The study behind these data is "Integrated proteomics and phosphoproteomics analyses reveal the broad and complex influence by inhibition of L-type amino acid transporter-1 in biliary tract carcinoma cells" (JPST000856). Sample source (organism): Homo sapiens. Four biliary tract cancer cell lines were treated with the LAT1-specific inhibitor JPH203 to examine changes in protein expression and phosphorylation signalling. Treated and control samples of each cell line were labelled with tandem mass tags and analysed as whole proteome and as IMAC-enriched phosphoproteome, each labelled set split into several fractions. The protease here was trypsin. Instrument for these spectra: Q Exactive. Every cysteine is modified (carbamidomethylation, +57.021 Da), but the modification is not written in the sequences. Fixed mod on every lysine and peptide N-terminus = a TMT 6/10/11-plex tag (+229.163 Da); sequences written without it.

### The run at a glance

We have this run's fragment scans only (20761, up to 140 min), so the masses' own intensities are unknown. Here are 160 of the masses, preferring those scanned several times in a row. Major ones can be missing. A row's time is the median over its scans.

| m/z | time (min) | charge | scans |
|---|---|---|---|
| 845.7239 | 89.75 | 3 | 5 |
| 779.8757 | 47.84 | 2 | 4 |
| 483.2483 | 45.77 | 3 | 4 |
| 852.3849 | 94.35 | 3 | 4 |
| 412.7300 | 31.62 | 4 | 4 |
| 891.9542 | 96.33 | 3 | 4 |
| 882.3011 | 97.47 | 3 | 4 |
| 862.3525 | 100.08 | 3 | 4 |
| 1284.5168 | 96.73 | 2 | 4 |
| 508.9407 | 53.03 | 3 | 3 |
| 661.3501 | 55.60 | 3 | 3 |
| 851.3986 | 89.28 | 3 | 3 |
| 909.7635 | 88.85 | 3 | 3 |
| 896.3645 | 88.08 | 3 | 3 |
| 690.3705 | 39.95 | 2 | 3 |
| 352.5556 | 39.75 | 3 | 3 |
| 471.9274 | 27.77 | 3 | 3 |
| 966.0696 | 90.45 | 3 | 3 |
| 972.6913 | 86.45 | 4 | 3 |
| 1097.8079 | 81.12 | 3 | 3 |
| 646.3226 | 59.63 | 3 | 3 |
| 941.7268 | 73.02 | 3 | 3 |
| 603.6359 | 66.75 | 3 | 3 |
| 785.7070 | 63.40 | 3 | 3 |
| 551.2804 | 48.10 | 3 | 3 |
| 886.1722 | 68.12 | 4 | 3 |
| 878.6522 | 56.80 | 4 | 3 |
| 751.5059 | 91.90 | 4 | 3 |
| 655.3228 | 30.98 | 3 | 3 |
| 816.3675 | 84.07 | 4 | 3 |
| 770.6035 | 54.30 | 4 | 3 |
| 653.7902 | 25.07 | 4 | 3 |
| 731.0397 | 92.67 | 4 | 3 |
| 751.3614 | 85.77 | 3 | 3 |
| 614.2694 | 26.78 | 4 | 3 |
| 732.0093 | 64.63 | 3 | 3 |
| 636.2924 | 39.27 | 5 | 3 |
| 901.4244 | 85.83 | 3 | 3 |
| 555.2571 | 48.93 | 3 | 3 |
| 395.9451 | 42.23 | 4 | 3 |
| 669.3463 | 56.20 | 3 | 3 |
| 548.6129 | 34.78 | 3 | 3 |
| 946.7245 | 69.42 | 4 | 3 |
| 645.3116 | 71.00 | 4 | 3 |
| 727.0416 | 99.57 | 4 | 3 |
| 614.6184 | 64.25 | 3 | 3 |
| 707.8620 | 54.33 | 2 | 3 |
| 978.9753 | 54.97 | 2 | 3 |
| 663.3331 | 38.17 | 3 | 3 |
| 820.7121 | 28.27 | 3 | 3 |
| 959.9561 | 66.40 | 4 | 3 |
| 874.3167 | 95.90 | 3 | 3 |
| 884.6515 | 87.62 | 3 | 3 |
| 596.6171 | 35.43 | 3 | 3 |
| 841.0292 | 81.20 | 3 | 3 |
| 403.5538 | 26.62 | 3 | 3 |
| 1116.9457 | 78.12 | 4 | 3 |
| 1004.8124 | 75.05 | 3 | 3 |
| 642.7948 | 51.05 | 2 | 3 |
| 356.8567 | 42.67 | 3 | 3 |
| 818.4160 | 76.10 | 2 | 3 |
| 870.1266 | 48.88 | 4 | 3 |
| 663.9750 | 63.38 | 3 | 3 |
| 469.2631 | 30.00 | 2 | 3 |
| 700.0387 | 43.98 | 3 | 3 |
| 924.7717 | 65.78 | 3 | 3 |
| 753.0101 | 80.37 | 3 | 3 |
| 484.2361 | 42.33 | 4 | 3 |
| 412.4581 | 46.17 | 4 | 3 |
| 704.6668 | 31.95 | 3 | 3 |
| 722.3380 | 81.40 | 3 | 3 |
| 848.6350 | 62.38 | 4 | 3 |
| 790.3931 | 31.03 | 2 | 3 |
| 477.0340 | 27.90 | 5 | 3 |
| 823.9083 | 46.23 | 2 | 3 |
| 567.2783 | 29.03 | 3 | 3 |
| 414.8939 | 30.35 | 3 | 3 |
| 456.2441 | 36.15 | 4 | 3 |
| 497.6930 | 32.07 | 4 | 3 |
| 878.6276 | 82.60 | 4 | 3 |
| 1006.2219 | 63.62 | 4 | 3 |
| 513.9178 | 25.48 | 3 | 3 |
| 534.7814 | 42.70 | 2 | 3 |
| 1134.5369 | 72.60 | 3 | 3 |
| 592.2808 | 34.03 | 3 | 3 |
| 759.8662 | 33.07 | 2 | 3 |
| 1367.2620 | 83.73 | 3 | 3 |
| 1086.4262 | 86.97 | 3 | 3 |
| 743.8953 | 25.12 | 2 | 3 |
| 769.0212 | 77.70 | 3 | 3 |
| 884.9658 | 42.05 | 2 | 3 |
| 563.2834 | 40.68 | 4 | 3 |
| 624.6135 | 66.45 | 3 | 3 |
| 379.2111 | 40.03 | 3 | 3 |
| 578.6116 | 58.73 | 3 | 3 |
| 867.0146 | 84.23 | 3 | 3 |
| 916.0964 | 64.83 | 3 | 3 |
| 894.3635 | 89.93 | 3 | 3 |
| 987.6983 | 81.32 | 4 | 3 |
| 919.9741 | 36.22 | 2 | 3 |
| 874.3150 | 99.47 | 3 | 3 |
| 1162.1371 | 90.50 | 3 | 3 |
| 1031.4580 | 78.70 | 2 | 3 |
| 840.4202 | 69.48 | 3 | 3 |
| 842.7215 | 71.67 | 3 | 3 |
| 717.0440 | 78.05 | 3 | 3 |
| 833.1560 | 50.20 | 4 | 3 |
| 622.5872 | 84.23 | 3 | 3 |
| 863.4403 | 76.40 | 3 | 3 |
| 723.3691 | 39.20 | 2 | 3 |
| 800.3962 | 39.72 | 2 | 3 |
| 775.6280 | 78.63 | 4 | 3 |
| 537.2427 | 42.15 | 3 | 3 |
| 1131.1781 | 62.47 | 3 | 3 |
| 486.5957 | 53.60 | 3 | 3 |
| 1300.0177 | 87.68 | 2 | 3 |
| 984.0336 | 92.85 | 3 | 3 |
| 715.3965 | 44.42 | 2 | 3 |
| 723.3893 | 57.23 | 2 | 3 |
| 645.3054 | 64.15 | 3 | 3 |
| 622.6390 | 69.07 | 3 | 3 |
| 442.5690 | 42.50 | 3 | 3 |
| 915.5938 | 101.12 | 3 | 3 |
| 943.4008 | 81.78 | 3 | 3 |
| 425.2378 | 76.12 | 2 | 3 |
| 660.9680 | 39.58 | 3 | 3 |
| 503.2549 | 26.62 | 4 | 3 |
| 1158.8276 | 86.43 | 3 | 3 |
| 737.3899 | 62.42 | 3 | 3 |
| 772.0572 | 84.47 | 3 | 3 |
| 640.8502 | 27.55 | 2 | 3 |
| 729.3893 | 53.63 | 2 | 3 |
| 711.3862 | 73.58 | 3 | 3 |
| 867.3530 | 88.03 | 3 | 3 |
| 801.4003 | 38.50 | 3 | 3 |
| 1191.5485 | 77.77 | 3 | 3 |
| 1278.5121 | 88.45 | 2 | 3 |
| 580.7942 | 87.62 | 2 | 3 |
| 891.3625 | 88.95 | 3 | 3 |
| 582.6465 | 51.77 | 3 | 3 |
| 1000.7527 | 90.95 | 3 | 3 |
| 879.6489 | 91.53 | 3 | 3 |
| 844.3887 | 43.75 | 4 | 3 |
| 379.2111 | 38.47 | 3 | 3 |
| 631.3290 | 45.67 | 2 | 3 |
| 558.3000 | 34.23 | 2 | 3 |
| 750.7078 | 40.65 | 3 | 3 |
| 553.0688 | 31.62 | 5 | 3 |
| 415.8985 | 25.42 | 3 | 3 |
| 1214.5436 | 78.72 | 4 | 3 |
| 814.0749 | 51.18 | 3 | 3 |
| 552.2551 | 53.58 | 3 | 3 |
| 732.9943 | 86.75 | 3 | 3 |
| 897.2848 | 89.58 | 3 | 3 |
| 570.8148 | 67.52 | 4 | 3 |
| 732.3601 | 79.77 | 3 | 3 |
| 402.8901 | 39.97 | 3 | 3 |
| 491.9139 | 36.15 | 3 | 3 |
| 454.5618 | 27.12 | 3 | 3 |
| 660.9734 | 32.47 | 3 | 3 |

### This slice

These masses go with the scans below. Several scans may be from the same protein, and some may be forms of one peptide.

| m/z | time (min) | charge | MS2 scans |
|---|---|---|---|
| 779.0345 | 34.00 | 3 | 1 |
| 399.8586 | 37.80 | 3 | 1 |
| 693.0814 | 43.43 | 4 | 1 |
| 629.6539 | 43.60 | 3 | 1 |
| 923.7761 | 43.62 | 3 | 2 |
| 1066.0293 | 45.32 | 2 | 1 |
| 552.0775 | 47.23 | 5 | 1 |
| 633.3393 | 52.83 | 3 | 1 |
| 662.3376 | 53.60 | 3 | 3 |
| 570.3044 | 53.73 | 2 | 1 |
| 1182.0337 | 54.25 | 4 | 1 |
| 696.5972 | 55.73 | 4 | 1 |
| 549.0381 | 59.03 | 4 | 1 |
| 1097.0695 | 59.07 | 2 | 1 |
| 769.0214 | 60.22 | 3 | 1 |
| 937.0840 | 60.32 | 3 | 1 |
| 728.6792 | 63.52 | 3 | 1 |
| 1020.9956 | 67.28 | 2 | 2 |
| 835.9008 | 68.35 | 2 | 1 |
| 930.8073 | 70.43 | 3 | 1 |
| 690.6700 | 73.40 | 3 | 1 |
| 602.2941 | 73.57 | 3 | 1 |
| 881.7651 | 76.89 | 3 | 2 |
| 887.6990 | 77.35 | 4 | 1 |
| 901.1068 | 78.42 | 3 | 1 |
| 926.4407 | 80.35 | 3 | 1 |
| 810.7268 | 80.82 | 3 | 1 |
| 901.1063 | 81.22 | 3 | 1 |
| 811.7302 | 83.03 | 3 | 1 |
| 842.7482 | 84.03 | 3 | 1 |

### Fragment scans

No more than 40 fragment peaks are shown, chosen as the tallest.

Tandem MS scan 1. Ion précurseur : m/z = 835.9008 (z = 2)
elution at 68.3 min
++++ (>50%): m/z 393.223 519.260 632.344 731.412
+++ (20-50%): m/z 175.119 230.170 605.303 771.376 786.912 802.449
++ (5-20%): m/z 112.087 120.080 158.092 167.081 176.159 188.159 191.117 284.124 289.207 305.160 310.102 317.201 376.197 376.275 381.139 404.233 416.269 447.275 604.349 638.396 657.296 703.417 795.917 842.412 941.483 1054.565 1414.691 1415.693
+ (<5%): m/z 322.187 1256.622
Ion assignments: {"175.119": "y1 +R", "322.187": "y2 +F", "393.223": "y3 +A", "605.303": "y5 +PD", "317.201": "b1 +S", "404.233": "b2 +S", "519.260": "b3 +D", "632.344": "b4 +L", "731.412": "b5 +V", "802.449": "b6 +A", "158.092": "y1-NH3", "305.160": "y2-NH3", "376.197": "y3-NH3", "771.376": "y7-H3PO4", "842.412": "y8-H3PO4", "941.483": "y9-H3PO4", "1054.565": "y10-H3PO4", "1256.622": "y12-H3PO4", "289.207": "a1", "604.349": "a4", "703.417": "a5", "786.912": "precursor-H3PO4 2+", "284.124": "PDA internal", "112.087": "immonium R-NH3", "120.080": "immonium F", "230.170": "tag ion"}
Suggested sequence: SSDLVAPS(ph)PDAFR
Assignment confidence: 99%
From: TP53-binding protein 1 (TP53BP1, Q12888)

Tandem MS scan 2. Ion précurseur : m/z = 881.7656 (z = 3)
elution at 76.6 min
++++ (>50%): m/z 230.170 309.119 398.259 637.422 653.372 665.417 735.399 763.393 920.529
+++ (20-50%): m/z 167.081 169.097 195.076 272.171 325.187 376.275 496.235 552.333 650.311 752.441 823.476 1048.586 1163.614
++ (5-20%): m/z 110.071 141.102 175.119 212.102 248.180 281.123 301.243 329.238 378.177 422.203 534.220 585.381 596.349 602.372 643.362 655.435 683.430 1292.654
Ion assignments: {"175.119": "y1 +R", "272.171": "y2 +P", "596.349": "y5 +PVQ", "653.372": "y6 +G", "752.441": "y7 +V", "823.476": "y8 +A", "920.529": "y9 +P", "1048.586": "y11 +GA", "1163.614": "y12 +N(deam)", "1292.654": "y13 +E", "329.238": "b1 +V", "496.235": "b2 +S(ph)", "650.311": "b4 +PG", "763.393": "b5 +L", "398.259": "b2-H3PO4", "552.333": "b4-H3PO4", "665.417": "b5-H3PO4", "301.243": "a1", "735.399": "a5", "141.102": "AP-CO internal", "169.097": "AP internal", "212.102": "PN internal", "325.187": "PNL internal", "230.170": "tag ion"}
Suggested sequence: VS(ph)PGLPS(ph)PNLEN(deam)GAPAVGPVQPR
Assignment confidence: 90%
From: LIM domain-containing protein 1 (LIMD1, Q9UGP4)

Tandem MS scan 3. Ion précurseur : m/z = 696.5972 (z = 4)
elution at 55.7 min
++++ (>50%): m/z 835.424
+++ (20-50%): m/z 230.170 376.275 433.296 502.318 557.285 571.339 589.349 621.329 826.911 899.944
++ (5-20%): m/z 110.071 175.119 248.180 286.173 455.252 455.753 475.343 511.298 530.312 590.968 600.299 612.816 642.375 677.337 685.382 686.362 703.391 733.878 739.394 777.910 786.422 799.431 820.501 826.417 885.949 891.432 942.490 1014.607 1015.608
Ion assignments: {"376.275": "y1 +K", "433.296": "y2 +G", "600.299": "y3 +S(ph)", "621.329": "b8 2+", "777.910": "b11 2+ +ELA", "835.424": "b12 2+ +D", "557.285": "b12 3+", "899.944": "b13 2+ +E", "502.318": "y3-H3PO4", "589.349": "y4-H3PO4", "703.391": "y5-H3PO4", "612.816": "b8-NH3 2+", "677.337": "b9-NH3 2+", "733.878": "b10-NH3 2+", "826.417": "b12-H2O 2+", "826.911": "b12-NH3 2+", "891.432": "b13-NH3 2+", "230.170": "tag ion"}
Suggested sequence: RQAQQERDELADEIANSS(ph)GK
Assignment confidence: 85%
Lower-ranked matches: RQAQQERDELADEIANS(ph)SGK (5%)
Too few site-determining ions to place the modification firmly.
From: Myosin-9 (MYH9, P35579)

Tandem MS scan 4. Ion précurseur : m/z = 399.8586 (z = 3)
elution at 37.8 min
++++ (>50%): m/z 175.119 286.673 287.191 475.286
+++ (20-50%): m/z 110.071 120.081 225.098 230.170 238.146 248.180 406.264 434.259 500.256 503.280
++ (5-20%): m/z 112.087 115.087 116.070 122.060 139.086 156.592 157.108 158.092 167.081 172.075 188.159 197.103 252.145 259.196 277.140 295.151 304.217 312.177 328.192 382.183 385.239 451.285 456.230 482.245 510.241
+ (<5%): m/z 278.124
Ion assignments: {"175.119": "y1 +R", "312.177": "y2 +H", "156.592": "y2 2+", "500.256": "y4 +TS", "287.191": "b1 +G", "434.259": "b2 +F", "157.108": "y1-H2O", "158.092": "y1-NH3", "295.151": "y2-NH3", "382.183": "y3-NH3", "482.245": "y4-H2O", "503.280": "b3-H3PO4", "259.196": "a1", "406.264": "a2", "197.103": "SH-CO internal", "225.098": "SH internal", "110.071": "immonium H", "112.087": "immonium R-NH3", "120.081": "immonium F", "230.170": "tag ion"}
Suggested sequence: GFS(ph)PTSHR
Assignment confidence: 99%
From: General transcription factor 3C polypeptide 2 (GTF3C2, Q8WUA4)

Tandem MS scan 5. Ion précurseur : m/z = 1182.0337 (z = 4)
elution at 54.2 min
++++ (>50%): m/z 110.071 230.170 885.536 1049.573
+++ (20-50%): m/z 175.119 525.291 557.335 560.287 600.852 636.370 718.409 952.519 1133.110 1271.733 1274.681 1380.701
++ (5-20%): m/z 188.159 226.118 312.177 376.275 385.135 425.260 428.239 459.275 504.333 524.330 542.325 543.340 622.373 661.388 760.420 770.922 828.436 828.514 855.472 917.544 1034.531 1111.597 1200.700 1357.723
Ion assignments: {"175.119": "y1 +R", "312.177": "y2 +H", "425.260": "y3 +L", "524.330": "y4 +V", "661.388": "y5 +H", "718.409": "y6 +G", "855.472": "y7 +H", "428.239": "y7 2+", "952.519": "y8 +P", "1049.573": "y9 +P", "525.291": "y9 2+", "1274.681": "y11 +PQ", "560.287": "b4", "917.544": "b5 +K", "459.275": "b5 2+", "557.335": "b7 2+ +PV", "1200.700": "b8 +S", "600.852": "b8 2+", "1271.733": "b9 +A", "636.370": "b9 2+", "770.922": "b12 2+ +PGD", "828.436": "b13 2+ +D", "1357.723": "y12-CH4SO", "1034.531": "b17-H3PO4 2+", "226.118": "PQ internal", "385.135": "PGDD internal", "110.071": "immonium H", "230.170": "tag ion"}
Suggested sequence: GSGEKPVSAPGDDTES(ph)LHS(ph)QGEEEFDM(ox)PQPPHGHVLHR
Assignment confidence: 55%
Lower-ranked matches: GSGEKPVSAPGDDT(ph)ESLHS(ph)QGEEEFDM(ox)PQPPHGHVLHR (25%); GSGEKPVSAPGDDT(ph)ES(ph)LHSQGEEEFDM(ox)PQPPHGHVLHR (10%)
Too few site-determining ions to place the modification firmly.
From: TP53-binding protein 1 (TP53BP1, Q12888)

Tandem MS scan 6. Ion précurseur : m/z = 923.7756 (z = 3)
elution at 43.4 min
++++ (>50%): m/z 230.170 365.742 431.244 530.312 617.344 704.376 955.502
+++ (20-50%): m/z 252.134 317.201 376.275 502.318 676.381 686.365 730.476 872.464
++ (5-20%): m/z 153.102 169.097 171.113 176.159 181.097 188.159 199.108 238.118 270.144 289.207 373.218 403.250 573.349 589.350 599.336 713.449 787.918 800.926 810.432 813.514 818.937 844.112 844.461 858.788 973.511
Ion assignments: {"376.275": "y1 +K", "730.476": "y4 +PTR", "365.742": "y4 2+", "317.201": "b1 +S", "431.244": "b2 +N", "530.312": "b3 +V", "617.344": "b4 +S", "704.376": "b5 +S", "872.464": "b7 +PA", "973.511": "b8 +T", "713.449": "y4-NH3", "813.514": "y5-H3PO4", "599.336": "b4-H2O", "686.365": "b5-H2O", "955.502": "b8-H2O", "289.207": "a1", "403.250": "a2", "502.318": "a3", "589.350": "a4", "676.381": "a5", "169.097": "PA internal", "171.113": "TP-CO internal", "181.097": "TP-H2O internal", "199.108": "TP internal", "252.134": "PAT-H2O internal", "270.144": "PAT internal", "230.170": "tag ion"}
Suggested sequence: SNVSSPATPTASSSS(ph)STT(ph)PTRK
Assignment confidence: 10%
Lower-ranked matches: SNVSSPATPTASS(ph)SSSTT(ph)PTRK (10%); SNVSSPATPT(ph)ASSSSSTT(ph)PTRK (10%); SNVSSPATPTAS(ph)SSSSTT(ph)PTRK (10%); none of these (60%)
Too few site-determining ions to place the modification firmly.
From: TP53-binding protein 1 (TP53BP1, Q12888), if the peptide is right

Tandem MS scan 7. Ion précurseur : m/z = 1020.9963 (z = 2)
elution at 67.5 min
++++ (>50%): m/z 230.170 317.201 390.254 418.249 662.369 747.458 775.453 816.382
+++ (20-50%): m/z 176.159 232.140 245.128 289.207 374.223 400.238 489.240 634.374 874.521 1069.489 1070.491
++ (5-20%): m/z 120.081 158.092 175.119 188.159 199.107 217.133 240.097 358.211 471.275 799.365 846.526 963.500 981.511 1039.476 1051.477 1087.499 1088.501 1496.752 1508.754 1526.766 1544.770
Ion assignments: {"175.119": "y1 +R", "232.140": "y2 +G", "489.240": "y4 +QE", "816.382": "y7 +PTE", "317.201": "b1 +S", "418.249": "b2 +T", "662.369": "b4 +PF", "775.453": "b5 +I", "874.521": "b6 +V", "158.092": "y1-NH3", "1069.489": "y10-H3PO4", "400.238": "b2-H2O", "289.207": "a1", "390.254": "a2", "634.374": "a4", "747.458": "a5", "846.526": "a6", "199.107": "TP internal", "217.133": "PF-CO internal", "245.128": "PF internal", "358.211": "PFI internal", "120.081": "immonium F", "230.170": "tag ion", "1070.491": "y10-H3PO4 13C"}
Suggested sequence: STPFIVPSS(ph)PTEQEGR
Assignment confidence: 75%
Lower-ranked matches: STPFIVPS(ph)SPTEQEGR (20%)
Too few site-determining ions to place the modification firmly.
From: TP53-binding protein 1 (TP53BP1, Q12888)

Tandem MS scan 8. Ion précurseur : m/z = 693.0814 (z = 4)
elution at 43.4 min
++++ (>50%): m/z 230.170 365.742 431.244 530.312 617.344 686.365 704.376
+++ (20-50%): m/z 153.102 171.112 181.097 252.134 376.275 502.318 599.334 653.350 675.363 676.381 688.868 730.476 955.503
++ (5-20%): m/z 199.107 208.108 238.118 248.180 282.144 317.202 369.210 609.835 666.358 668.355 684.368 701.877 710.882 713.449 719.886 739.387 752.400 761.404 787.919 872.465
Ion assignments: {"376.275": "y1 +K", "730.476": "y4 +PTR", "365.742": "y4 2+", "684.368": "y11 2+", "719.886": "y12 2+ +A", "317.202": "b1 +S", "431.244": "b2 +N", "530.312": "b3 +V", "617.344": "b4 +S", "704.376": "b5 +S", "872.465": "b7 +PA", "713.449": "y4-NH3", "675.363": "y11-H2O 2+", "710.882": "y12-H2O 2+", "761.404": "y13-H3PO4 2+", "599.334": "b4-H2O", "686.365": "b5-H2O", "955.503": "b8-H3PO4", "502.318": "a3", "676.381": "a5", "171.112": "TP-CO internal", "181.097": "TP-H2O internal", "199.107": "TP internal", "230.170": "tag ion"}
Suggested sequence: SNVSSPAT(ph)PT(ph)ASSSSSTTPTRK
Assignment confidence: 20%
Lower-ranked matches: SNVSSPAT(ph)PTASS(ph)SSSTTPTRK (15%); SNVSSPAT(ph)PTAS(ph)SSSSTTPTRK (15%); SNVSSPAT(ph)PTASSS(ph)SSTTPTRK (15%); none of these (35%)
Too few site-determining ions to place the modification firmly.
From: TP53-binding protein 1 (TP53BP1, Q12888), if the peptide is right

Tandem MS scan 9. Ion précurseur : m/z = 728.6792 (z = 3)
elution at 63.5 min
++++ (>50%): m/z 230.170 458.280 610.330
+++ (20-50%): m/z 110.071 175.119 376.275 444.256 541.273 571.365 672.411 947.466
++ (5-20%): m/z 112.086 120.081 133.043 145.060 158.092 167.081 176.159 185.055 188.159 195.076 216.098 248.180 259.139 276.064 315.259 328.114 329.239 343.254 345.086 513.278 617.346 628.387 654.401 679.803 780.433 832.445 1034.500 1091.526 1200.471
Ion assignments: {"175.119": "y1 +R", "444.256": "y4 +PAT", "343.254": "b1 +I", "458.280": "b2 +D", "571.365": "b3 +L", "672.411": "b4 +T", "832.445": "b5 +C", "947.466": "b6 +D", "1034.500": "b7 +S", "1091.526": "b8 +G", "158.092": "y1-NH3", "259.139": "y2-NH3", "513.278": "y5-H3PO4", "610.330": "y6-H3PO4", "780.433": "y8-H3PO4", "654.401": "b4-H2O", "315.259": "a1", "145.060": "SG internal", "216.098": "SQ internal", "276.064": "CD internal", "112.086": "immonium R-NH3", "133.043": "immonium C(cam)", "230.170": "tag ion"}
Suggested sequence: IDLTCDSGSQAVPS(ph)PATR
Assignment confidence: 99%
From: TP53-binding protein 1 (TP53BP1, Q12888)

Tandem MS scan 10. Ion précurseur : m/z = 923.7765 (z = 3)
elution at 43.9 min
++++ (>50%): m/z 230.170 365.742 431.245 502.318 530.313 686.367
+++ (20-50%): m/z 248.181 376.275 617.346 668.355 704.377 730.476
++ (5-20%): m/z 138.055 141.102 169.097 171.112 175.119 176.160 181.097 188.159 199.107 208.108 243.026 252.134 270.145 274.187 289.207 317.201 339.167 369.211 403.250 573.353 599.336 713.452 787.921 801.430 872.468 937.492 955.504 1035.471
Ion assignments: {"376.275": "y1 +K", "730.476": "y4 +PTR", "365.742": "y4 2+", "317.201": "b1 +S", "431.245": "b2 +N", "530.313": "b3 +V", "617.346": "b4 +S", "704.377": "b5 +S", "801.430": "b6 +P", "872.468": "b7 +A", "713.452": "y4-NH3", "599.336": "b4-H2O", "686.367": "b5-H2O", "955.504": "b8-H3PO4", "1035.471": "b8-H2O", "289.207": "a1", "403.250": "a2", "502.318": "a3", "141.102": "PA-CO internal", "169.097": "PA internal", "171.112": "PT-CO internal", "181.097": "PT-H2O internal", "199.107": "PT internal", "252.134": "PTA-H2O internal", "270.145": "PTA internal", "230.170": "tag ion"}
Suggested sequence: SNVSSPAT(ph)PTASSSSSTT(ph)PTRK
Assignment confidence: 20%
Lower-ranked matches: SNVSSPAT(ph)PTASSSSS(ph)TTPTRK (10%); SNVSSPAT(ph)PTASSSS(ph)STTPTRK (5%); SNVSSPAT(ph)PTAS(ph)SSSSTTPTRK (5%); none of these (60%)
Too few site-determining ions to place the modification firmly.
From: TP53-binding protein 1 (TP53BP1, Q12888), if the peptide is right

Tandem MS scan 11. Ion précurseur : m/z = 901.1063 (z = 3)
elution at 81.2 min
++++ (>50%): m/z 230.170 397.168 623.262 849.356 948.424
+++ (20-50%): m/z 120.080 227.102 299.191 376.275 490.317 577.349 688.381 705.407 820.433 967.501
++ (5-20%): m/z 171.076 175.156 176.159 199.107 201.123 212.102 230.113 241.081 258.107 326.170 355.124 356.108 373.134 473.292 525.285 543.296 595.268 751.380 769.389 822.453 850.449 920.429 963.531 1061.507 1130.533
Ion assignments: {"376.275": "y1 +K", "490.317": "y2 +N", "577.349": "y3 +S", "705.407": "y4 +Q", "820.433": "y5 +D", "967.501": "y6 +F", "397.168": "b1 +S(ph)", "623.262": "b3 +PE", "849.356": "b5 +PE", "948.424": "b6 +V", "1061.507": "b7 +L", "473.292": "y2-NH3", "688.381": "y4-NH3", "525.285": "b3-H3PO4", "751.380": "b5-H3PO4", "850.449": "b6-H3PO4", "963.531": "b7-H3PO4", "1130.533": "b8-H2O", "595.268": "a3", "920.429": "a6", "199.107": "PE-CO internal", "201.123": "LS internal", "212.102": "TQ-H2O internal", "227.102": "PE internal", "230.113": "TQ internal", "258.107": "QE internal", "326.170": "PEV internal", "355.124": "QED-H2O internal", "373.134": "QED internal", "120.080": "immonium F", "230.170": "tag ion"}
Suggested sequence: S(ph)PEPEVLSTQEDLFDQSNK
Assignment confidence: 99%
From: TP53-binding protein 1 (TP53BP1, Q12888)

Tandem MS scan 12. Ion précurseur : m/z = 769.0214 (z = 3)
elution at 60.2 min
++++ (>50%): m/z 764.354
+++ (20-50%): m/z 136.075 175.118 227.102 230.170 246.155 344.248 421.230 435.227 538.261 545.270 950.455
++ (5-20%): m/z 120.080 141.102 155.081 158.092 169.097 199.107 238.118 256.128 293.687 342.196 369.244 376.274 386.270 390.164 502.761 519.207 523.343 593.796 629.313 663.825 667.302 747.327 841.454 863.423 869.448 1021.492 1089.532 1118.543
Ion assignments: {"175.118": "y1 +R", "246.155": "y2 +A", "538.261": "y4 +YE", "667.302": "y5 +E", "764.354": "y6 +P", "863.423": "y7 +V", "950.455": "y8 +S", "1021.492": "y9 +A", "1118.543": "y10 +P", "386.270": "b1 +R", "158.092": "y1-NH3", "747.327": "y6-NH3", "342.196": "b4-H3PO4 2+", "869.448": "b6-H3PO4", "435.227": "b6-H3PO4 2+", "1089.532": "b8-H3PO4", "545.270": "b8-H3PO4 2+", "593.796": "b9-H3PO4 2+", "629.313": "b10-H3PO4 2+", "141.102": "PA-CO internal", "155.081": "GP internal", "169.097": "PA internal", "199.107": "PE-CO internal", "227.102": "PE internal", "238.118": "PAS-H2O internal", "256.128": "PAS internal", "390.164": "PEY internal", "519.207": "PEYE internal", "136.075": "immonium Y", "230.170": "tag ion"}
Suggested sequence: RPMS(ph)GEYGPASVPEYEAR
Assignment confidence: 99%
From: Soluble lamin-associated protein of 75 kDa (FAM169A, Q9Y6X4)

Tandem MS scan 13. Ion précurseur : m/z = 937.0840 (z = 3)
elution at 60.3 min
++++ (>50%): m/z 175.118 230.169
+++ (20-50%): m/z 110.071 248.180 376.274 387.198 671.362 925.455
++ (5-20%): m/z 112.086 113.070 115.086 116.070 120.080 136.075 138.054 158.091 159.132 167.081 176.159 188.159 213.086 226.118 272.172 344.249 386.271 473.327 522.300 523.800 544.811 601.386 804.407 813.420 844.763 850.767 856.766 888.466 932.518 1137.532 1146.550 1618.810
Ion assignments: {"175.118": "y1 +R", "387.198": "y3 +PD", "386.271": "b1 +R", "932.518": "b6", "544.811": "b7 2+ +R", "158.091": "y1-NH3", "671.362": "b10-H3PO4 2+", "112.086": "immonium R-NH3", "120.080": "immonium F", "230.169": "tag ion"}
Suggested sequence: REAFAQRPSS(ph)APDLM(ox)CLS(ph)PDR
Assignment confidence: 65%
Lower-ranked matches: REAFAQRPS(ph)SAPDLM(ox)CLS(ph)PDR (20%)
Too few site-determining ions to place the modification firmly.
From: M-phase inducer phosphatase 2 (CDC25B, P30305)

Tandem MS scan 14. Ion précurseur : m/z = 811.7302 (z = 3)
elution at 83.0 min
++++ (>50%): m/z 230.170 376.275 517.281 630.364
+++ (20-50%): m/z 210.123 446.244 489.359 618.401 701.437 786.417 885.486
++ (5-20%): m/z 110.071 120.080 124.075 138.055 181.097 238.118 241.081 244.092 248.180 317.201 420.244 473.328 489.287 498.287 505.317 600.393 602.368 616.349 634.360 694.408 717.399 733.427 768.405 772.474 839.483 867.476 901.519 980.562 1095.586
Ion assignments: {"376.275": "y1 +K", "489.359": "y2 +I", "618.401": "y3 +E", "317.201": "b1 +S", "446.244": "b2 +E", "517.281": "b3 +A", "630.364": "b4 +L", "717.399": "b5 +S", "600.393": "y3-H2O", "701.437": "y4-CH4SO", "772.474": "y5-CH4SO", "901.519": "y6-CH4SO", "786.417": "b6-H3PO4", "885.486": "b7-H3PO4", "489.287": "a3", "602.368": "a4", "244.092": "DQ internal", "230.170": "tag ion"}
Suggested sequence: SEALSS(ph)VLDQEEAM(ox)EIK
Assignment confidence: 95%
From: TP53-binding protein 1 (TP53BP1, Q12888)

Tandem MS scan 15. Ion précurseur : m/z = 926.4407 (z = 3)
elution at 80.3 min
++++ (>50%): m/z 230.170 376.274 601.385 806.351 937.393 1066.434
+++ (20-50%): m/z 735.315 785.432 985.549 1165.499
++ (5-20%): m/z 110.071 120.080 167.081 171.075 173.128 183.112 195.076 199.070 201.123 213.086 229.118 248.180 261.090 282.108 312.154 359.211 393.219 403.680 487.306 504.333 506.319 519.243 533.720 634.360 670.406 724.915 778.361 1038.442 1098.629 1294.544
Ion assignments: {"376.274": "y1 +K", "504.333": "y2 +Q", "601.385": "y3 +P", "359.211": "b1 +E", "519.243": "b2 +C", "735.315": "b4 +SE", "806.351": "b5 +A", "937.393": "b6 +M", "1066.434": "b7 +E", "1165.499": "b8 +V", "1294.544": "b9 +E", "487.306": "y2-NH3", "670.406": "y4-H3PO4", "785.432": "y5-H3PO4", "393.219": "y5-H3PO4 2+", "985.549": "y7-H3PO4", "1098.629": "y8-H3PO4", "778.361": "a5", "1038.442": "a7", "173.128": "IS-CO internal", "183.112": "IS-H2O internal", "201.123": "IS internal", "229.118": "EV internal", "261.090": "ME internal", "230.170": "tag ion"}
Suggested sequence: ECSEAMEVETSVISIDS(ph)PQK
Assignment confidence: 99%
From: TP53-binding protein 1 (TP53BP1, Q12888)

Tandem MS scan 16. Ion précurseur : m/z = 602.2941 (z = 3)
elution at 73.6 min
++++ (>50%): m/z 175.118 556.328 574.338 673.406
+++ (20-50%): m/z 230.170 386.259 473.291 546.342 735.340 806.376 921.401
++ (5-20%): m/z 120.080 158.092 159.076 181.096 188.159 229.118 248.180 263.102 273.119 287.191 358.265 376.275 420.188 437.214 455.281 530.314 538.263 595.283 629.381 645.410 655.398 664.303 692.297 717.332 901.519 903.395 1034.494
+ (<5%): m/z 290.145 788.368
Ion assignments: {"175.118": "y1 +R", "290.145": "y2 +D", "437.214": "y3 +F", "538.263": "y4 +T", "595.283": "y5 +G", "287.191": "b1 +G", "386.259": "b2 +V", "473.291": "b3 +S", "574.338": "b4 +T", "673.406": "b5 +V", "901.519": "b7 +ID", "158.092": "y1-NH3", "273.119": "y2-NH3", "420.188": "y3-NH3", "664.303": "y6-H3PO4", "735.340": "y7-H3PO4", "806.376": "y8-H3PO4", "921.401": "y9-H3PO4", "1034.494": "y10-H3PO4", "455.281": "b3-H2O", "556.328": "b4-H2O", "655.398": "b5-H2O", "358.265": "a2", "546.342": "a4", "645.410": "a5", "159.076": "GT internal", "229.118": "ID internal", "263.102": "FD internal", "120.080": "immonium F", "230.170": "tag ion"}
Suggested sequence: GVSTVIDAAS(ph)GTFDR
Assignment confidence: 99%
From: BCAS3 microtubule associated cell migration factor (BCAS3, Q9H6U6)

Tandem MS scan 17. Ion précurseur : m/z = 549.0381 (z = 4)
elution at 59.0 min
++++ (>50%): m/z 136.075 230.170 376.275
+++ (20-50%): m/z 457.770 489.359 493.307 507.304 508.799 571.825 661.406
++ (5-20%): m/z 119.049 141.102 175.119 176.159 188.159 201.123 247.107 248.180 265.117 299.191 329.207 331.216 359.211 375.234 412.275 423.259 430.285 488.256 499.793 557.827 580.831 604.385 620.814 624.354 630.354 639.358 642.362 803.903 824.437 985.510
Ion assignments: {"376.275": "y1 +K", "489.359": "y2 +L", "604.385": "y3 +D", "661.406": "y4 +G", "359.211": "b1 +E", "488.256": "b2 +E", "423.259": "b3 2+ +K", "620.814": "b6 2+ +S(ph)VE", "457.770": "b4-H3PO4 2+", "507.304": "b5-H3PO4 2+", "571.825": "b6-H3PO4 2+", "803.903": "b10-H3PO4 2+", "331.216": "a1", "136.075": "immonium Y", "230.170": "tag ion"}
Suggested sequence: EEKS(ph)VEYEGDLK
Assignment confidence: 99%
From: TP53-binding protein 1 (TP53BP1, Q12888)

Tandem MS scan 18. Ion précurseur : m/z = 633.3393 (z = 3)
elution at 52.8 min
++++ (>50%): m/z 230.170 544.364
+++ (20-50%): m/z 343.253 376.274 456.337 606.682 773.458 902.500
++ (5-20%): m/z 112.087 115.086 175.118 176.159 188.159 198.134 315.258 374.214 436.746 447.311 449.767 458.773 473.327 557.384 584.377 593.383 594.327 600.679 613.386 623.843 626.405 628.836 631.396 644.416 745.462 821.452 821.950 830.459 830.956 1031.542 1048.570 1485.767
Ion assignments: {"376.274": "y1 +K", "447.311": "y2 +A", "544.364": "y3 +P", "343.253": "b1 +L", "456.337": "b2 +I", "557.384": "b3 +T", "644.416": "b4 +S", "773.458": "b5 +E", "902.500": "b6 +E", "1031.542": "b7 +E", "594.327": "b8 2+ +R", "613.386": "y4-H3PO4", "449.767": "y6-H3PO4 2+", "626.405": "b4-H2O", "628.836": "b9-H3PO4 2+", "315.258": "a1", "745.462": "a5", "600.679": "precursor-H3PO4 3+", "112.087": "immonium R-NH3", "230.170": "tag ion"}
Suggested sequence: LITSEEERS(ph)PAK
Assignment confidence: 99%
From: TP53-binding protein 1 (TP53BP1, Q12888)

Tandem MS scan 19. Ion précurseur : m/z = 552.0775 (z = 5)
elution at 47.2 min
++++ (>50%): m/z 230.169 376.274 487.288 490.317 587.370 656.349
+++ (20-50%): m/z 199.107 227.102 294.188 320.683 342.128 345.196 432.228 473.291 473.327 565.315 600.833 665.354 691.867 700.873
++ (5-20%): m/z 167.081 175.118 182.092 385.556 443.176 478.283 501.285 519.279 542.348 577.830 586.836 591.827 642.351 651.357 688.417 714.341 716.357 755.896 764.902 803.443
Ion assignments: {"376.274": "y1 +K", "490.317": "y2 +N", "587.370": "y3 +P", "294.188": "y3 2+", "688.417": "y4 +T", "803.443": "y5 +D", "345.196": "b1 +D", "432.228": "b2 +S", "487.288": "b5 2+ +PSK", "714.341": "b9 2+", "473.291": "y2-NH3", "478.283": "b5-H2O 2+", "565.315": "b7-H3PO4 2+", "600.833": "b8-H3PO4 2+", "700.873": "b10-H3PO4 2+", "764.902": "b11-H3PO4 2+", "501.285": "a3", "199.107": "TP internal", "227.102": "PE internal", "342.128": "PED internal", "443.176": "TPED internal", "542.348": "PSK internal", "230.169": "tag ion"}
Suggested sequence: DSPSKSS(ph)AEAQTPEDTPNK
Assignment confidence: 35%
Lower-ranked matches: DSPS(ph)KSSAEAQTPEDTPNK (35%); DSPSKS(ph)SAEAQTPEDTPNK (25%)
Too few site-determining ions to place the modification firmly.
From: Trans-Golgi network integral membrane protein 2 (TGOLN2, O43493)

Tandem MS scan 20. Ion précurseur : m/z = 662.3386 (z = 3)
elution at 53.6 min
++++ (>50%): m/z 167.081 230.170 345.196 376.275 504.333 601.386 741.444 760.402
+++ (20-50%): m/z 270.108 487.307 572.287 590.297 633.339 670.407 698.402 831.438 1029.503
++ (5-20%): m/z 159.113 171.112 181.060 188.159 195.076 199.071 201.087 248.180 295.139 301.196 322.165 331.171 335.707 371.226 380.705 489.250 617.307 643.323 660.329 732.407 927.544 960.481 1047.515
Ion assignments: {"376.275": "y1 +K", "504.333": "y2 +Q", "601.386": "y3 +P", "301.196": "y3 2+", "345.196": "b1 +N(deam)", "489.250": "b3 +GS", "590.297": "b4 +T", "760.402": "b6 +AV", "831.438": "b7 +A", "960.481": "b8 +E", "487.307": "y2-NH3", "670.407": "y4-H2O", "335.707": "y4-H2O 2+", "741.444": "y5-H2O", "371.226": "y5-H2O 2+", "927.544": "y7-H3PO4", "572.287": "b4-H2O", "643.323": "b5-H2O", "1029.503": "b9-H3PO4", "732.407": "a6", "171.112": "AV internal", "201.087": "AE internal", "230.170": "tag ion"}
Suggested sequence: N(deam)GSTAVAES(ph)VASPQK
Assignment confidence: 40%
Lower-ranked matches: none of these (60%)
From: TP53-binding protein 1 (TP53BP1, Q12888), if the peptide is right

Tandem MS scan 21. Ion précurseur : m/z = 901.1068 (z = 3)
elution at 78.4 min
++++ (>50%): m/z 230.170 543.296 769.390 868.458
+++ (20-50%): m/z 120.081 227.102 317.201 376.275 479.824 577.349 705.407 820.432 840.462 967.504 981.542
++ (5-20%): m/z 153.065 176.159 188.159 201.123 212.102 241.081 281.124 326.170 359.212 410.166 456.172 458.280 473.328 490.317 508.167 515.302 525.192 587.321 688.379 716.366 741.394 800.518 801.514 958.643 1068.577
Same precursor as scan 11, but 3 min earlier. A modification may sit on another residue here, which would move the fragments between the two sites. Shared peaks include that scan's y1, y2, y3, y4, y5 and y6.
Ion assignments: {"376.275": "y1 +K", "490.317": "y2 +N", "577.349": "y3 +S", "705.407": "y4 +Q", "820.432": "y5 +D", "967.504": "y6 +F", "317.201": "b1 +S", "543.296": "b3 +PE", "769.390": "b5 +PE", "868.458": "b6 +V", "981.542": "b7 +L", "1068.577": "b8 +S", "688.379": "y4-NH3", "515.302": "a3", "741.394": "a5", "840.462": "a6", "201.123": "LS internal", "227.102": "PE internal", "326.170": "PEV internal", "120.081": "immonium F", "230.170": "tag ion"}
Suggested sequence: SPEPEVLST(ph)QEDLFDQSNK
Assignment confidence: 95%
From: TP53-binding protein 1 (TP53BP1, Q12888)

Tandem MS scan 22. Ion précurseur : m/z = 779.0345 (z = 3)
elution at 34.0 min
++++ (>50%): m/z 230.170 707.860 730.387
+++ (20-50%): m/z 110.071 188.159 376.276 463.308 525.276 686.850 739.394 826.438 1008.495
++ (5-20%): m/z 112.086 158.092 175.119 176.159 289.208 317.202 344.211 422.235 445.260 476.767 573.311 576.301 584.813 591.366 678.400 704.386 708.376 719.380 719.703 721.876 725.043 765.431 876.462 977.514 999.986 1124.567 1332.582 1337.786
Ion assignments: {"376.276": "y1 +K", "463.308": "y2 +S", "591.366": "y3 +Q", "678.400": "y4 +S", "765.431": "y5 +S", "317.202": "b1 +S", "445.260": "b2 +Q", "422.235": "b5 2+ +QNR", "876.462": "y6-H2O", "977.514": "y7-CH4SO", "826.438": "b5-NH3", "525.276": "b7-H3PO4 2+", "289.208": "a1", "110.071": "immonium H", "112.086": "immonium R-NH3", "230.170": "tag ion"}
Suggested sequence: SQQNRHS(ph)FM(ox)ESSQSK
Assignment confidence: 98%
From: Cyclin-dependent kinase-like 5 (CDKL5, O76039)

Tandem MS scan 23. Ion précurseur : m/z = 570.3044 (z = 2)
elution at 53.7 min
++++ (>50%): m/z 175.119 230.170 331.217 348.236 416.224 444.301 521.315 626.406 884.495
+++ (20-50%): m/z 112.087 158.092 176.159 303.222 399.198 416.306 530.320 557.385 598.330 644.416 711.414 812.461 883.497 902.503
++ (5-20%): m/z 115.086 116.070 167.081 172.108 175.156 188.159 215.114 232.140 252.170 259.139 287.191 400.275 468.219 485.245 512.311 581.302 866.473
Ion assignments: {"175.119": "y1 +R", "232.140": "y2 +G", "416.224": "y4 +PS", "331.217": "b1 +T", "444.301": "b2 +L", "557.385": "b3 +L", "158.092": "y1-NH3", "215.114": "y2-NH3", "399.198": "y4-NH3", "485.245": "y5-H3PO4", "598.330": "y6-H3PO4", "711.414": "y7-H3PO4", "626.406": "b4-H3PO4", "303.222": "a1", "416.306": "a2", "521.315": "precursor-H3PO4 2+", "112.087": "immonium R-NH3", "230.170": "tag ion"}
Suggested sequence: TLLS(ph)PSGR
Assignment confidence: 95%
From: Cyclin-dependent kinase-like 5 (CDKL5, O76039)

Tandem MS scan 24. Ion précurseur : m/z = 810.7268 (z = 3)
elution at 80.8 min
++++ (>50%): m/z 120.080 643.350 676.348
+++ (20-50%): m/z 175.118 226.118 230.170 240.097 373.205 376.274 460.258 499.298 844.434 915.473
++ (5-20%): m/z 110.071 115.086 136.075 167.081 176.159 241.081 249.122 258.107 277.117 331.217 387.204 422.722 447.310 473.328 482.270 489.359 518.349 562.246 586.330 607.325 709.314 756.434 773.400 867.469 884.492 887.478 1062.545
Ion assignments: {"175.118": "y1 +R", "499.298": "y4 +PQV", "586.330": "y5 +S", "643.350": "y6 +G", "756.434": "y7 +L", "884.492": "y8 +Q", "331.217": "b1 +T", "460.258": "b2 +E", "607.325": "b3 +F", "482.270": "y4-NH3", "867.469": "y8-NH3", "676.348": "b4-H3PO4", "773.400": "b5-H3PO4", "844.434": "b6-H3PO4", "915.473": "b7-H3PO4", "1062.545": "b8-H3PO4", "226.118": "PQ internal", "240.097": "EQ-H2O internal", "249.122": "EF-CO internal", "258.107": "EQ internal", "277.117": "EF internal", "387.204": "PAAF internal", "120.080": "immonium F", "230.170": "tag ion"}
Suggested sequence: TEFS(ph)PAAFEQEQLGSPQVR
Assignment confidence: 99%
From: Mastermind-like protein 1 (MAML1, Q92585)

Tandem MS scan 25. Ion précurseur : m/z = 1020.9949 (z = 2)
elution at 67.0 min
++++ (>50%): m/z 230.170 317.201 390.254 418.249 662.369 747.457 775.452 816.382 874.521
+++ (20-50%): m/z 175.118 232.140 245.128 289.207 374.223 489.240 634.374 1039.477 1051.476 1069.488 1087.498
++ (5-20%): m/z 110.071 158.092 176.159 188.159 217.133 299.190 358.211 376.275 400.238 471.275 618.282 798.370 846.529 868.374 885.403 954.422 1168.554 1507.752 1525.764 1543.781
Ion assignments: {"175.118": "y1 +R", "232.140": "y2 +G", "489.240": "y4 +QE", "618.282": "y5 +E", "816.382": "y7 +PT", "317.201": "b1 +S", "418.249": "b2 +T", "662.369": "b4 +PF", "775.452": "b5 +I", "874.521": "b6 +V", "158.092": "y1-NH3", "798.370": "y7-H2O", "885.403": "y8-H3PO4", "1069.488": "y10-H3PO4", "1168.554": "y11-H3PO4", "1525.764": "y14-H3PO4", "400.238": "b2-H2O", "289.207": "a1", "390.254": "a2", "634.374": "a4", "747.457": "a5", "846.529": "a6", "217.133": "PF-CO internal", "245.128": "PF internal", "358.211": "PFI internal", "230.170": "tag ion"}
Suggested sequence: STPFIVPSS(ph)PTEQEGR
Assignment confidence: 95%
From: TP53-binding protein 1 (TP53BP1, Q12888)

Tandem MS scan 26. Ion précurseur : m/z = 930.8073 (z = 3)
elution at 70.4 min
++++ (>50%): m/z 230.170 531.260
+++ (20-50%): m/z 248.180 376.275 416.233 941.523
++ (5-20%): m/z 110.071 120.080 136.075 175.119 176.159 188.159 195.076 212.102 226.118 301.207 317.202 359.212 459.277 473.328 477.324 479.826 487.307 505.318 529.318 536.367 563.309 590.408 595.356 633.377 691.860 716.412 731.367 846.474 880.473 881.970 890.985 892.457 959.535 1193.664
Ion assignments: {"376.275": "y1 +K", "505.318": "y2 +E", "633.377": "y3 +Q", "301.207": "b1 +A", "416.233": "b2 +D", "531.260": "b3 +D", "563.309": "b8 2+", "691.860": "b10 2+ +QE", "487.307": "y2-H2O", "716.412": "y4-H3PO4", "941.523": "y6-H3PO4", "880.473": "b6-NH3", "226.118": "QP internal", "595.356": "PLRLD internal", "230.170": "tag ion"}
Suggested sequence: ADDPLRLDQELQQPQT(ph)QEK
Assignment confidence: 99%
From: TP53-binding protein 1 (TP53BP1, Q12888)

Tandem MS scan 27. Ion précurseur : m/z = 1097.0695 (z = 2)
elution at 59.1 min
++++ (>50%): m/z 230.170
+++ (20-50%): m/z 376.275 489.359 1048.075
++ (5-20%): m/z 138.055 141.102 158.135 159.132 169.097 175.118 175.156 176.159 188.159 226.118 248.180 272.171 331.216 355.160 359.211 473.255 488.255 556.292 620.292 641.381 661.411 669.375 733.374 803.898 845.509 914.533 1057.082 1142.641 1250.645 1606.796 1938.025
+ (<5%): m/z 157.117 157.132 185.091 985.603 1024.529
Same neutral mass as scan 17, in a different charge state and at about the same time. Shared peaks include that scan's b1, b2, y1, y2 and y4.
Ion assignments: {"376.275": "y1 +K", "489.359": "y2 +L", "661.411": "y4 +GD", "359.211": "b1 +E", "488.255": "b2 +E", "845.509": "b3 +K", "1250.645": "y9-H3PO4", "914.533": "b4-H3PO4", "1142.641": "b6-H3PO4", "1606.796": "b10-H3PO4", "803.898": "b10-H3PO4 2+", "331.216": "a1", "1048.075": "precursor-H3PO4 2+", "230.170": "tag ion"}
Suggested sequence: EEKS(ph)VEYEGDLK
Assignment confidence: 99%
From: TP53-binding protein 1 (TP53BP1, Q12888)

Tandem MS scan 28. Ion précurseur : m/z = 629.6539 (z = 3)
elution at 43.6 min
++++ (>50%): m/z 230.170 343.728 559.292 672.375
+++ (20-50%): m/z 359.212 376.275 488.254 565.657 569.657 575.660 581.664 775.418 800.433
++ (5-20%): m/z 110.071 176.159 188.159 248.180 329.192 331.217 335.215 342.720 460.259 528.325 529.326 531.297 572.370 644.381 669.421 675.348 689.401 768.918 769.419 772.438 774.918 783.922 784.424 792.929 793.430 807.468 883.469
Ion assignments: {"376.275": "y1 +K", "343.728": "y4 2+ +PGR", "359.212": "b1 +E", "488.254": "b2 +E", "559.292": "b3 +A", "672.375": "b4 +L", "800.433": "b5 +Q", "572.370": "y3-NH3", "669.421": "y4-NH3", "335.215": "y4-NH3 2+", "883.469": "b6-CH4SO", "331.217": "a1", "460.259": "a2", "531.297": "a3", "644.381": "a4", "772.438": "a5", "230.170": "tag ion"}
Suggested sequence: EEALQM(ox)SS(ph)PGRK
Assignment confidence: 70%
Lower-ranked matches: EEALQM(ox)S(ph)SPGRK (25%)
Too few site-determining ions to place the modification firmly.
From: Putative Polycomb group protein ASXL2 (ASXL2, Q76L83)

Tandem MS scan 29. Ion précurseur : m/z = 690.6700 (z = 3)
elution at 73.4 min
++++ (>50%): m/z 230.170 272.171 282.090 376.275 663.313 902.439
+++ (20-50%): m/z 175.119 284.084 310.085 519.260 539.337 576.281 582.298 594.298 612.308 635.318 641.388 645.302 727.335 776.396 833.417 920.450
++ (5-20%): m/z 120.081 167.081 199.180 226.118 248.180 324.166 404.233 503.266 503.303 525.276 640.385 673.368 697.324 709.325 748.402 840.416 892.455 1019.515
Ion assignments: {"175.119": "y1 +R", "272.171": "y2 +P", "404.233": "b2 +SS", "519.260": "b3 +D", "576.281": "b4 +G", "663.313": "b5 +S", "776.396": "b6 +L", "833.417": "b7 +G", "920.450": "b8 +S", "1019.515": "b9 +V", "525.276": "y5-H3PO4", "612.308": "y6-H3PO4", "727.335": "y7-H3PO4", "840.416": "y8-H3PO4", "645.302": "b5-H2O", "902.439": "b8-H2O", "635.318": "a5", "748.402": "a6", "892.455": "a8", "230.170": "tag ion"}
Suggested sequence: SSDGSLGSVLLDSPSS(ph)PR
Assignment confidence: 80%
Lower-ranked matches: SSDGSLGSVLLDSPS(ph)SPR (10%); SSDGSLGSVLLDS(ph)PSSPR (5%)
Too few site-determining ions to place the modification firmly.
From: LIM domain-containing protein 1 (LIMD1, Q9UGP4)

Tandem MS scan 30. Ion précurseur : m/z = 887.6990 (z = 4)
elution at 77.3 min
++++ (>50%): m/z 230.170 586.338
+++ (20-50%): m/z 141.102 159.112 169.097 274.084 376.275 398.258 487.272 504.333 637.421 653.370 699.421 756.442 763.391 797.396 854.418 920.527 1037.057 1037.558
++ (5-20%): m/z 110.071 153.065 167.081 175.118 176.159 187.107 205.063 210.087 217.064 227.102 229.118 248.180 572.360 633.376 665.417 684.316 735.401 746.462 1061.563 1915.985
Ion assignments: {"376.275": "y1 +K", "504.333": "y2 +Q", "633.376": "y3 +E", "746.462": "y4 +L", "1061.563": "y7 +GEE", "1037.057": "y14 2+", "684.316": "b4", "797.396": "b5 +L", "854.418": "b6 +G", "487.272": "b3-H3PO4", "586.338": "b4-H3PO4", "699.421": "b5-H3PO4", "756.442": "b6-H3PO4", "230.170": "tag ion", "1037.558": "y14 2+ 13C"}
Suggested sequence: TS(ph)SVLGM(ox)SVESAPAVEEEKGEELEQK at M+1
Assignment confidence: 45%
Lower-ranked matches: TSS(ph)VLGM(ox)SVESAPAVEEEKGEELEQK at M+1 (35%); T(ph)SSVLGM(ox)SVESAPAVEEEKGEELEQK at M+1 (10%)
Too few site-determining ions to place the modification firmly.
From: TP53-binding protein 1 (TP53BP1, Q12888)

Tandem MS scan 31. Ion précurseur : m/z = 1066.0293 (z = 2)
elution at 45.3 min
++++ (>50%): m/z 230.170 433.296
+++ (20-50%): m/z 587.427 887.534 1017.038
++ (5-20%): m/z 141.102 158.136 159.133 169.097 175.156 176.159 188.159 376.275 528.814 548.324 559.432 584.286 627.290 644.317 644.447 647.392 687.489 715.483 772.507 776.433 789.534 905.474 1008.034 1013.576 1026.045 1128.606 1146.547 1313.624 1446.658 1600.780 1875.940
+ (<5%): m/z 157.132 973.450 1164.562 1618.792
Ion assignments: {"376.275": "y1 +K", "433.296": "y2 +G", "548.324": "y3 +D", "647.392": "y4 +V", "776.433": "y5 +E", "905.474": "y6 +E", "587.427": "b1 +K", "644.447": "b2 +G", "715.483": "b3 +A", "772.507": "b4 +G", "887.534": "b5 +D", "1146.547": "y9-H3PO4", "1446.658": "y13-H3PO4", "1013.576": "b7-H3PO4", "1128.606": "b8-H3PO4", "1600.780": "b12-H3PO4", "559.432": "a1", "687.489": "a3", "1017.038": "precursor-H3PO4 2+", "230.170": "tag ion"}
Suggested sequence: KGAGDGS(ph)DEEVDGK
Assignment confidence: 99%
From: Myosin-9 (MYH9, P35579)

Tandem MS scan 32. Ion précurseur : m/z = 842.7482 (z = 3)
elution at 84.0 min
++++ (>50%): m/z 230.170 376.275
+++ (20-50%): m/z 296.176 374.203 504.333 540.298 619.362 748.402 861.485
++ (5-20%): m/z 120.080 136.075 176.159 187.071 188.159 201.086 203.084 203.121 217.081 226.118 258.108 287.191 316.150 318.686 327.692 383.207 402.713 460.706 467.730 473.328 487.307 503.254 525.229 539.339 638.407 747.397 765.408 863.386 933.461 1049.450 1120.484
Ion assignments: {"376.275": "y1 +K", "504.333": "y2 +Q", "619.362": "y3 +D", "748.402": "y4 +E", "861.485": "y5 +L", "287.191": "b1 +G", "863.386": "b6", "1049.450": "b8 +GE", "1120.484": "b9 +A", "487.307": "y2-NH3", "540.298": "b4-H3PO4", "765.408": "b6-H3PO4", "187.071": "GE internal", "201.086": "EA internal", "203.084": "AM internal", "217.081": "TD internal", "226.118": "PQ internal", "258.108": "GEA internal", "316.150": "VTD internal", "230.170": "tag ion"}
Suggested sequence: GPSS(ph)PQGEAMVTDVLEDQK
Assignment confidence: 80%
Lower-ranked matches: GPS(ph)SPQGEAMVTDVLEDQK (20%)
Too few site-determining ions to place the modification firmly.
From: TP53-binding protein 1 (TP53BP1, Q12888)

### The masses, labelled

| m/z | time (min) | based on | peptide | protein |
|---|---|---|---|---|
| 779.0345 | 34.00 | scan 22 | SQQNRHS(ph)FM(ox)ESSQSK | CDKL5 |
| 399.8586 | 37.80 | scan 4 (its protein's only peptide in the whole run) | GFS(ph)PTSHR | GTF3C2 (rests on one peptide) |
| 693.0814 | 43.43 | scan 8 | SNVSSPAT(ph)PT(ph)ASSSSSTTPTRK (only a guess) | TP53BP1, if the peptide is right |
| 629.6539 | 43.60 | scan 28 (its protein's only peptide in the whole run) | EEALQM(ox)SS(ph)PGRK (site uncertain) | ASXL2 (rests on one peptide) |
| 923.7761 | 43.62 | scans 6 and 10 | SNVSSPAT(ph)PTASSSSSTT(ph)PTRK (only a guess) | TP53BP1, if the peptide is right |
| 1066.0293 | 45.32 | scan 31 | KGAGDGS(ph)DEEVDGK | MYH9 |
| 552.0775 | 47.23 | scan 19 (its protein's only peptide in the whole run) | DSPSKSS(ph)AEAQTPEDTPNK (site uncertain) | TGOLN2 (rests on one peptide) |
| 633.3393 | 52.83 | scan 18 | LITSEEERS(ph)PAK | TP53BP1 |
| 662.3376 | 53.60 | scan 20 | N(deam)GSTAVAES(ph)VASPQK (only a guess) | TP53BP1, if the peptide is right |
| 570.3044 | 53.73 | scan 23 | TLLS(ph)PSGR | CDKL5 |
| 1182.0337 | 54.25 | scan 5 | GSGEKPVSAPGDDTES(ph)LHS(ph)QGEEEFDM(ox)PQPPHGHVLHR (site uncertain) | TP53BP1 |
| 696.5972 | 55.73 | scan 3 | RQAQQERDELADEIANSS(ph)GK (site uncertain) | MYH9 |
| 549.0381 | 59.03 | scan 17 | EEKS(ph)VEYEGDLK | TP53BP1 |
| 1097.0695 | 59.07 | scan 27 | EEKS(ph)VEYEGDLK | TP53BP1 |
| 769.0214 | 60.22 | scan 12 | RPMS(ph)GEYGPASVPEYEAR | FAM169A |
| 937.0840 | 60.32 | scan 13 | REAFAQRPSS(ph)APDLM(ox)CLS(ph)PDR (site uncertain) | CDC25B |
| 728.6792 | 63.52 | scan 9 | IDLTCDSGSQAVPS(ph)PATR | TP53BP1 |
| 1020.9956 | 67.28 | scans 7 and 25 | STPFIVPSS(ph)PTEQEGR | TP53BP1 |
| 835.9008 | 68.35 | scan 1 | SSDLVAPS(ph)PDAFR | TP53BP1 |
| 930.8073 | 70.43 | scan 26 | ADDPLRLDQELQQPQT(ph)QEK | TP53BP1 |
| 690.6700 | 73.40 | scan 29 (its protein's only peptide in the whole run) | SSDGSLGSVLLDSPSS(ph)PR (site uncertain) | LIMD1 (rests on one peptide) |
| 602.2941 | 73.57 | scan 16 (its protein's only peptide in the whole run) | GVSTVIDAAS(ph)GTFDR | BCAS3 (rests on one peptide) |
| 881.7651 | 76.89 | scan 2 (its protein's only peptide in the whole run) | VS(ph)PGLPS(ph)PNLEN(deam)GAPAVGPVQPR | LIMD1 (rests on one peptide) |
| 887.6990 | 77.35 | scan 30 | TS(ph)SVLGM(ox)SVESAPAVEEEKGEELEQK at M+1 (site uncertain) | TP53BP1 |
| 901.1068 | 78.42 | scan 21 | SPEPEVLST(ph)QEDLFDQSNK | TP53BP1 |
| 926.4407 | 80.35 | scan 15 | ECSEAMEVETSVISIDS(ph)PQK | TP53BP1 |
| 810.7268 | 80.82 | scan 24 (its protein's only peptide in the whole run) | TEFS(ph)PAAFEQEQLGSPQVR | MAML1 (rests on one peptide) |
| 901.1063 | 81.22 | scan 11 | S(ph)PEPEVLSTQEDLFDQSNK | TP53BP1 |
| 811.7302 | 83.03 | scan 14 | SEALSS(ph)VLDQEEAM(ox)EIK | TP53BP1 |
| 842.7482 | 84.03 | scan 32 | GPSS(ph)PQGEAMVTDVLEDQK (site uncertain) | TP53BP1 |

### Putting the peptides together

- Scans 1, 5, 7, 9, 11, 14, 15, 17, 18, 21, 25, 26, 27, 30 and 32: 12 peptides of TP53-binding protein 1 (TP53BP1, Q12888). These scans cover residues 117-142, 294-312, 359-387, 617-651, 711-730, 806-817, 840-858, 1111-1129, 1201-1238 and 1670-1681 of its 1972 residues. Scans 6, 8, 10 and 20 may belong here too.
- Scans 2 and 29: 2 peptides of LIM domain-containing protein 1 (LIMD1, Q9UGP4). These scans cover residues 271-293 and 409-426 of its 676 residues.
- Scans 3 and 31: 2 peptides of Myosin-9 (MYH9, P35579). These scans cover residues 1697-1716 and 1937-1950 of its 1960 residues.
- Scans 22 and 23: 2 peptides of Cyclin-dependent kinase-like 5 (CDKL5, O76039). These scans cover residues 440-454 and 540-547 of its 960 residues.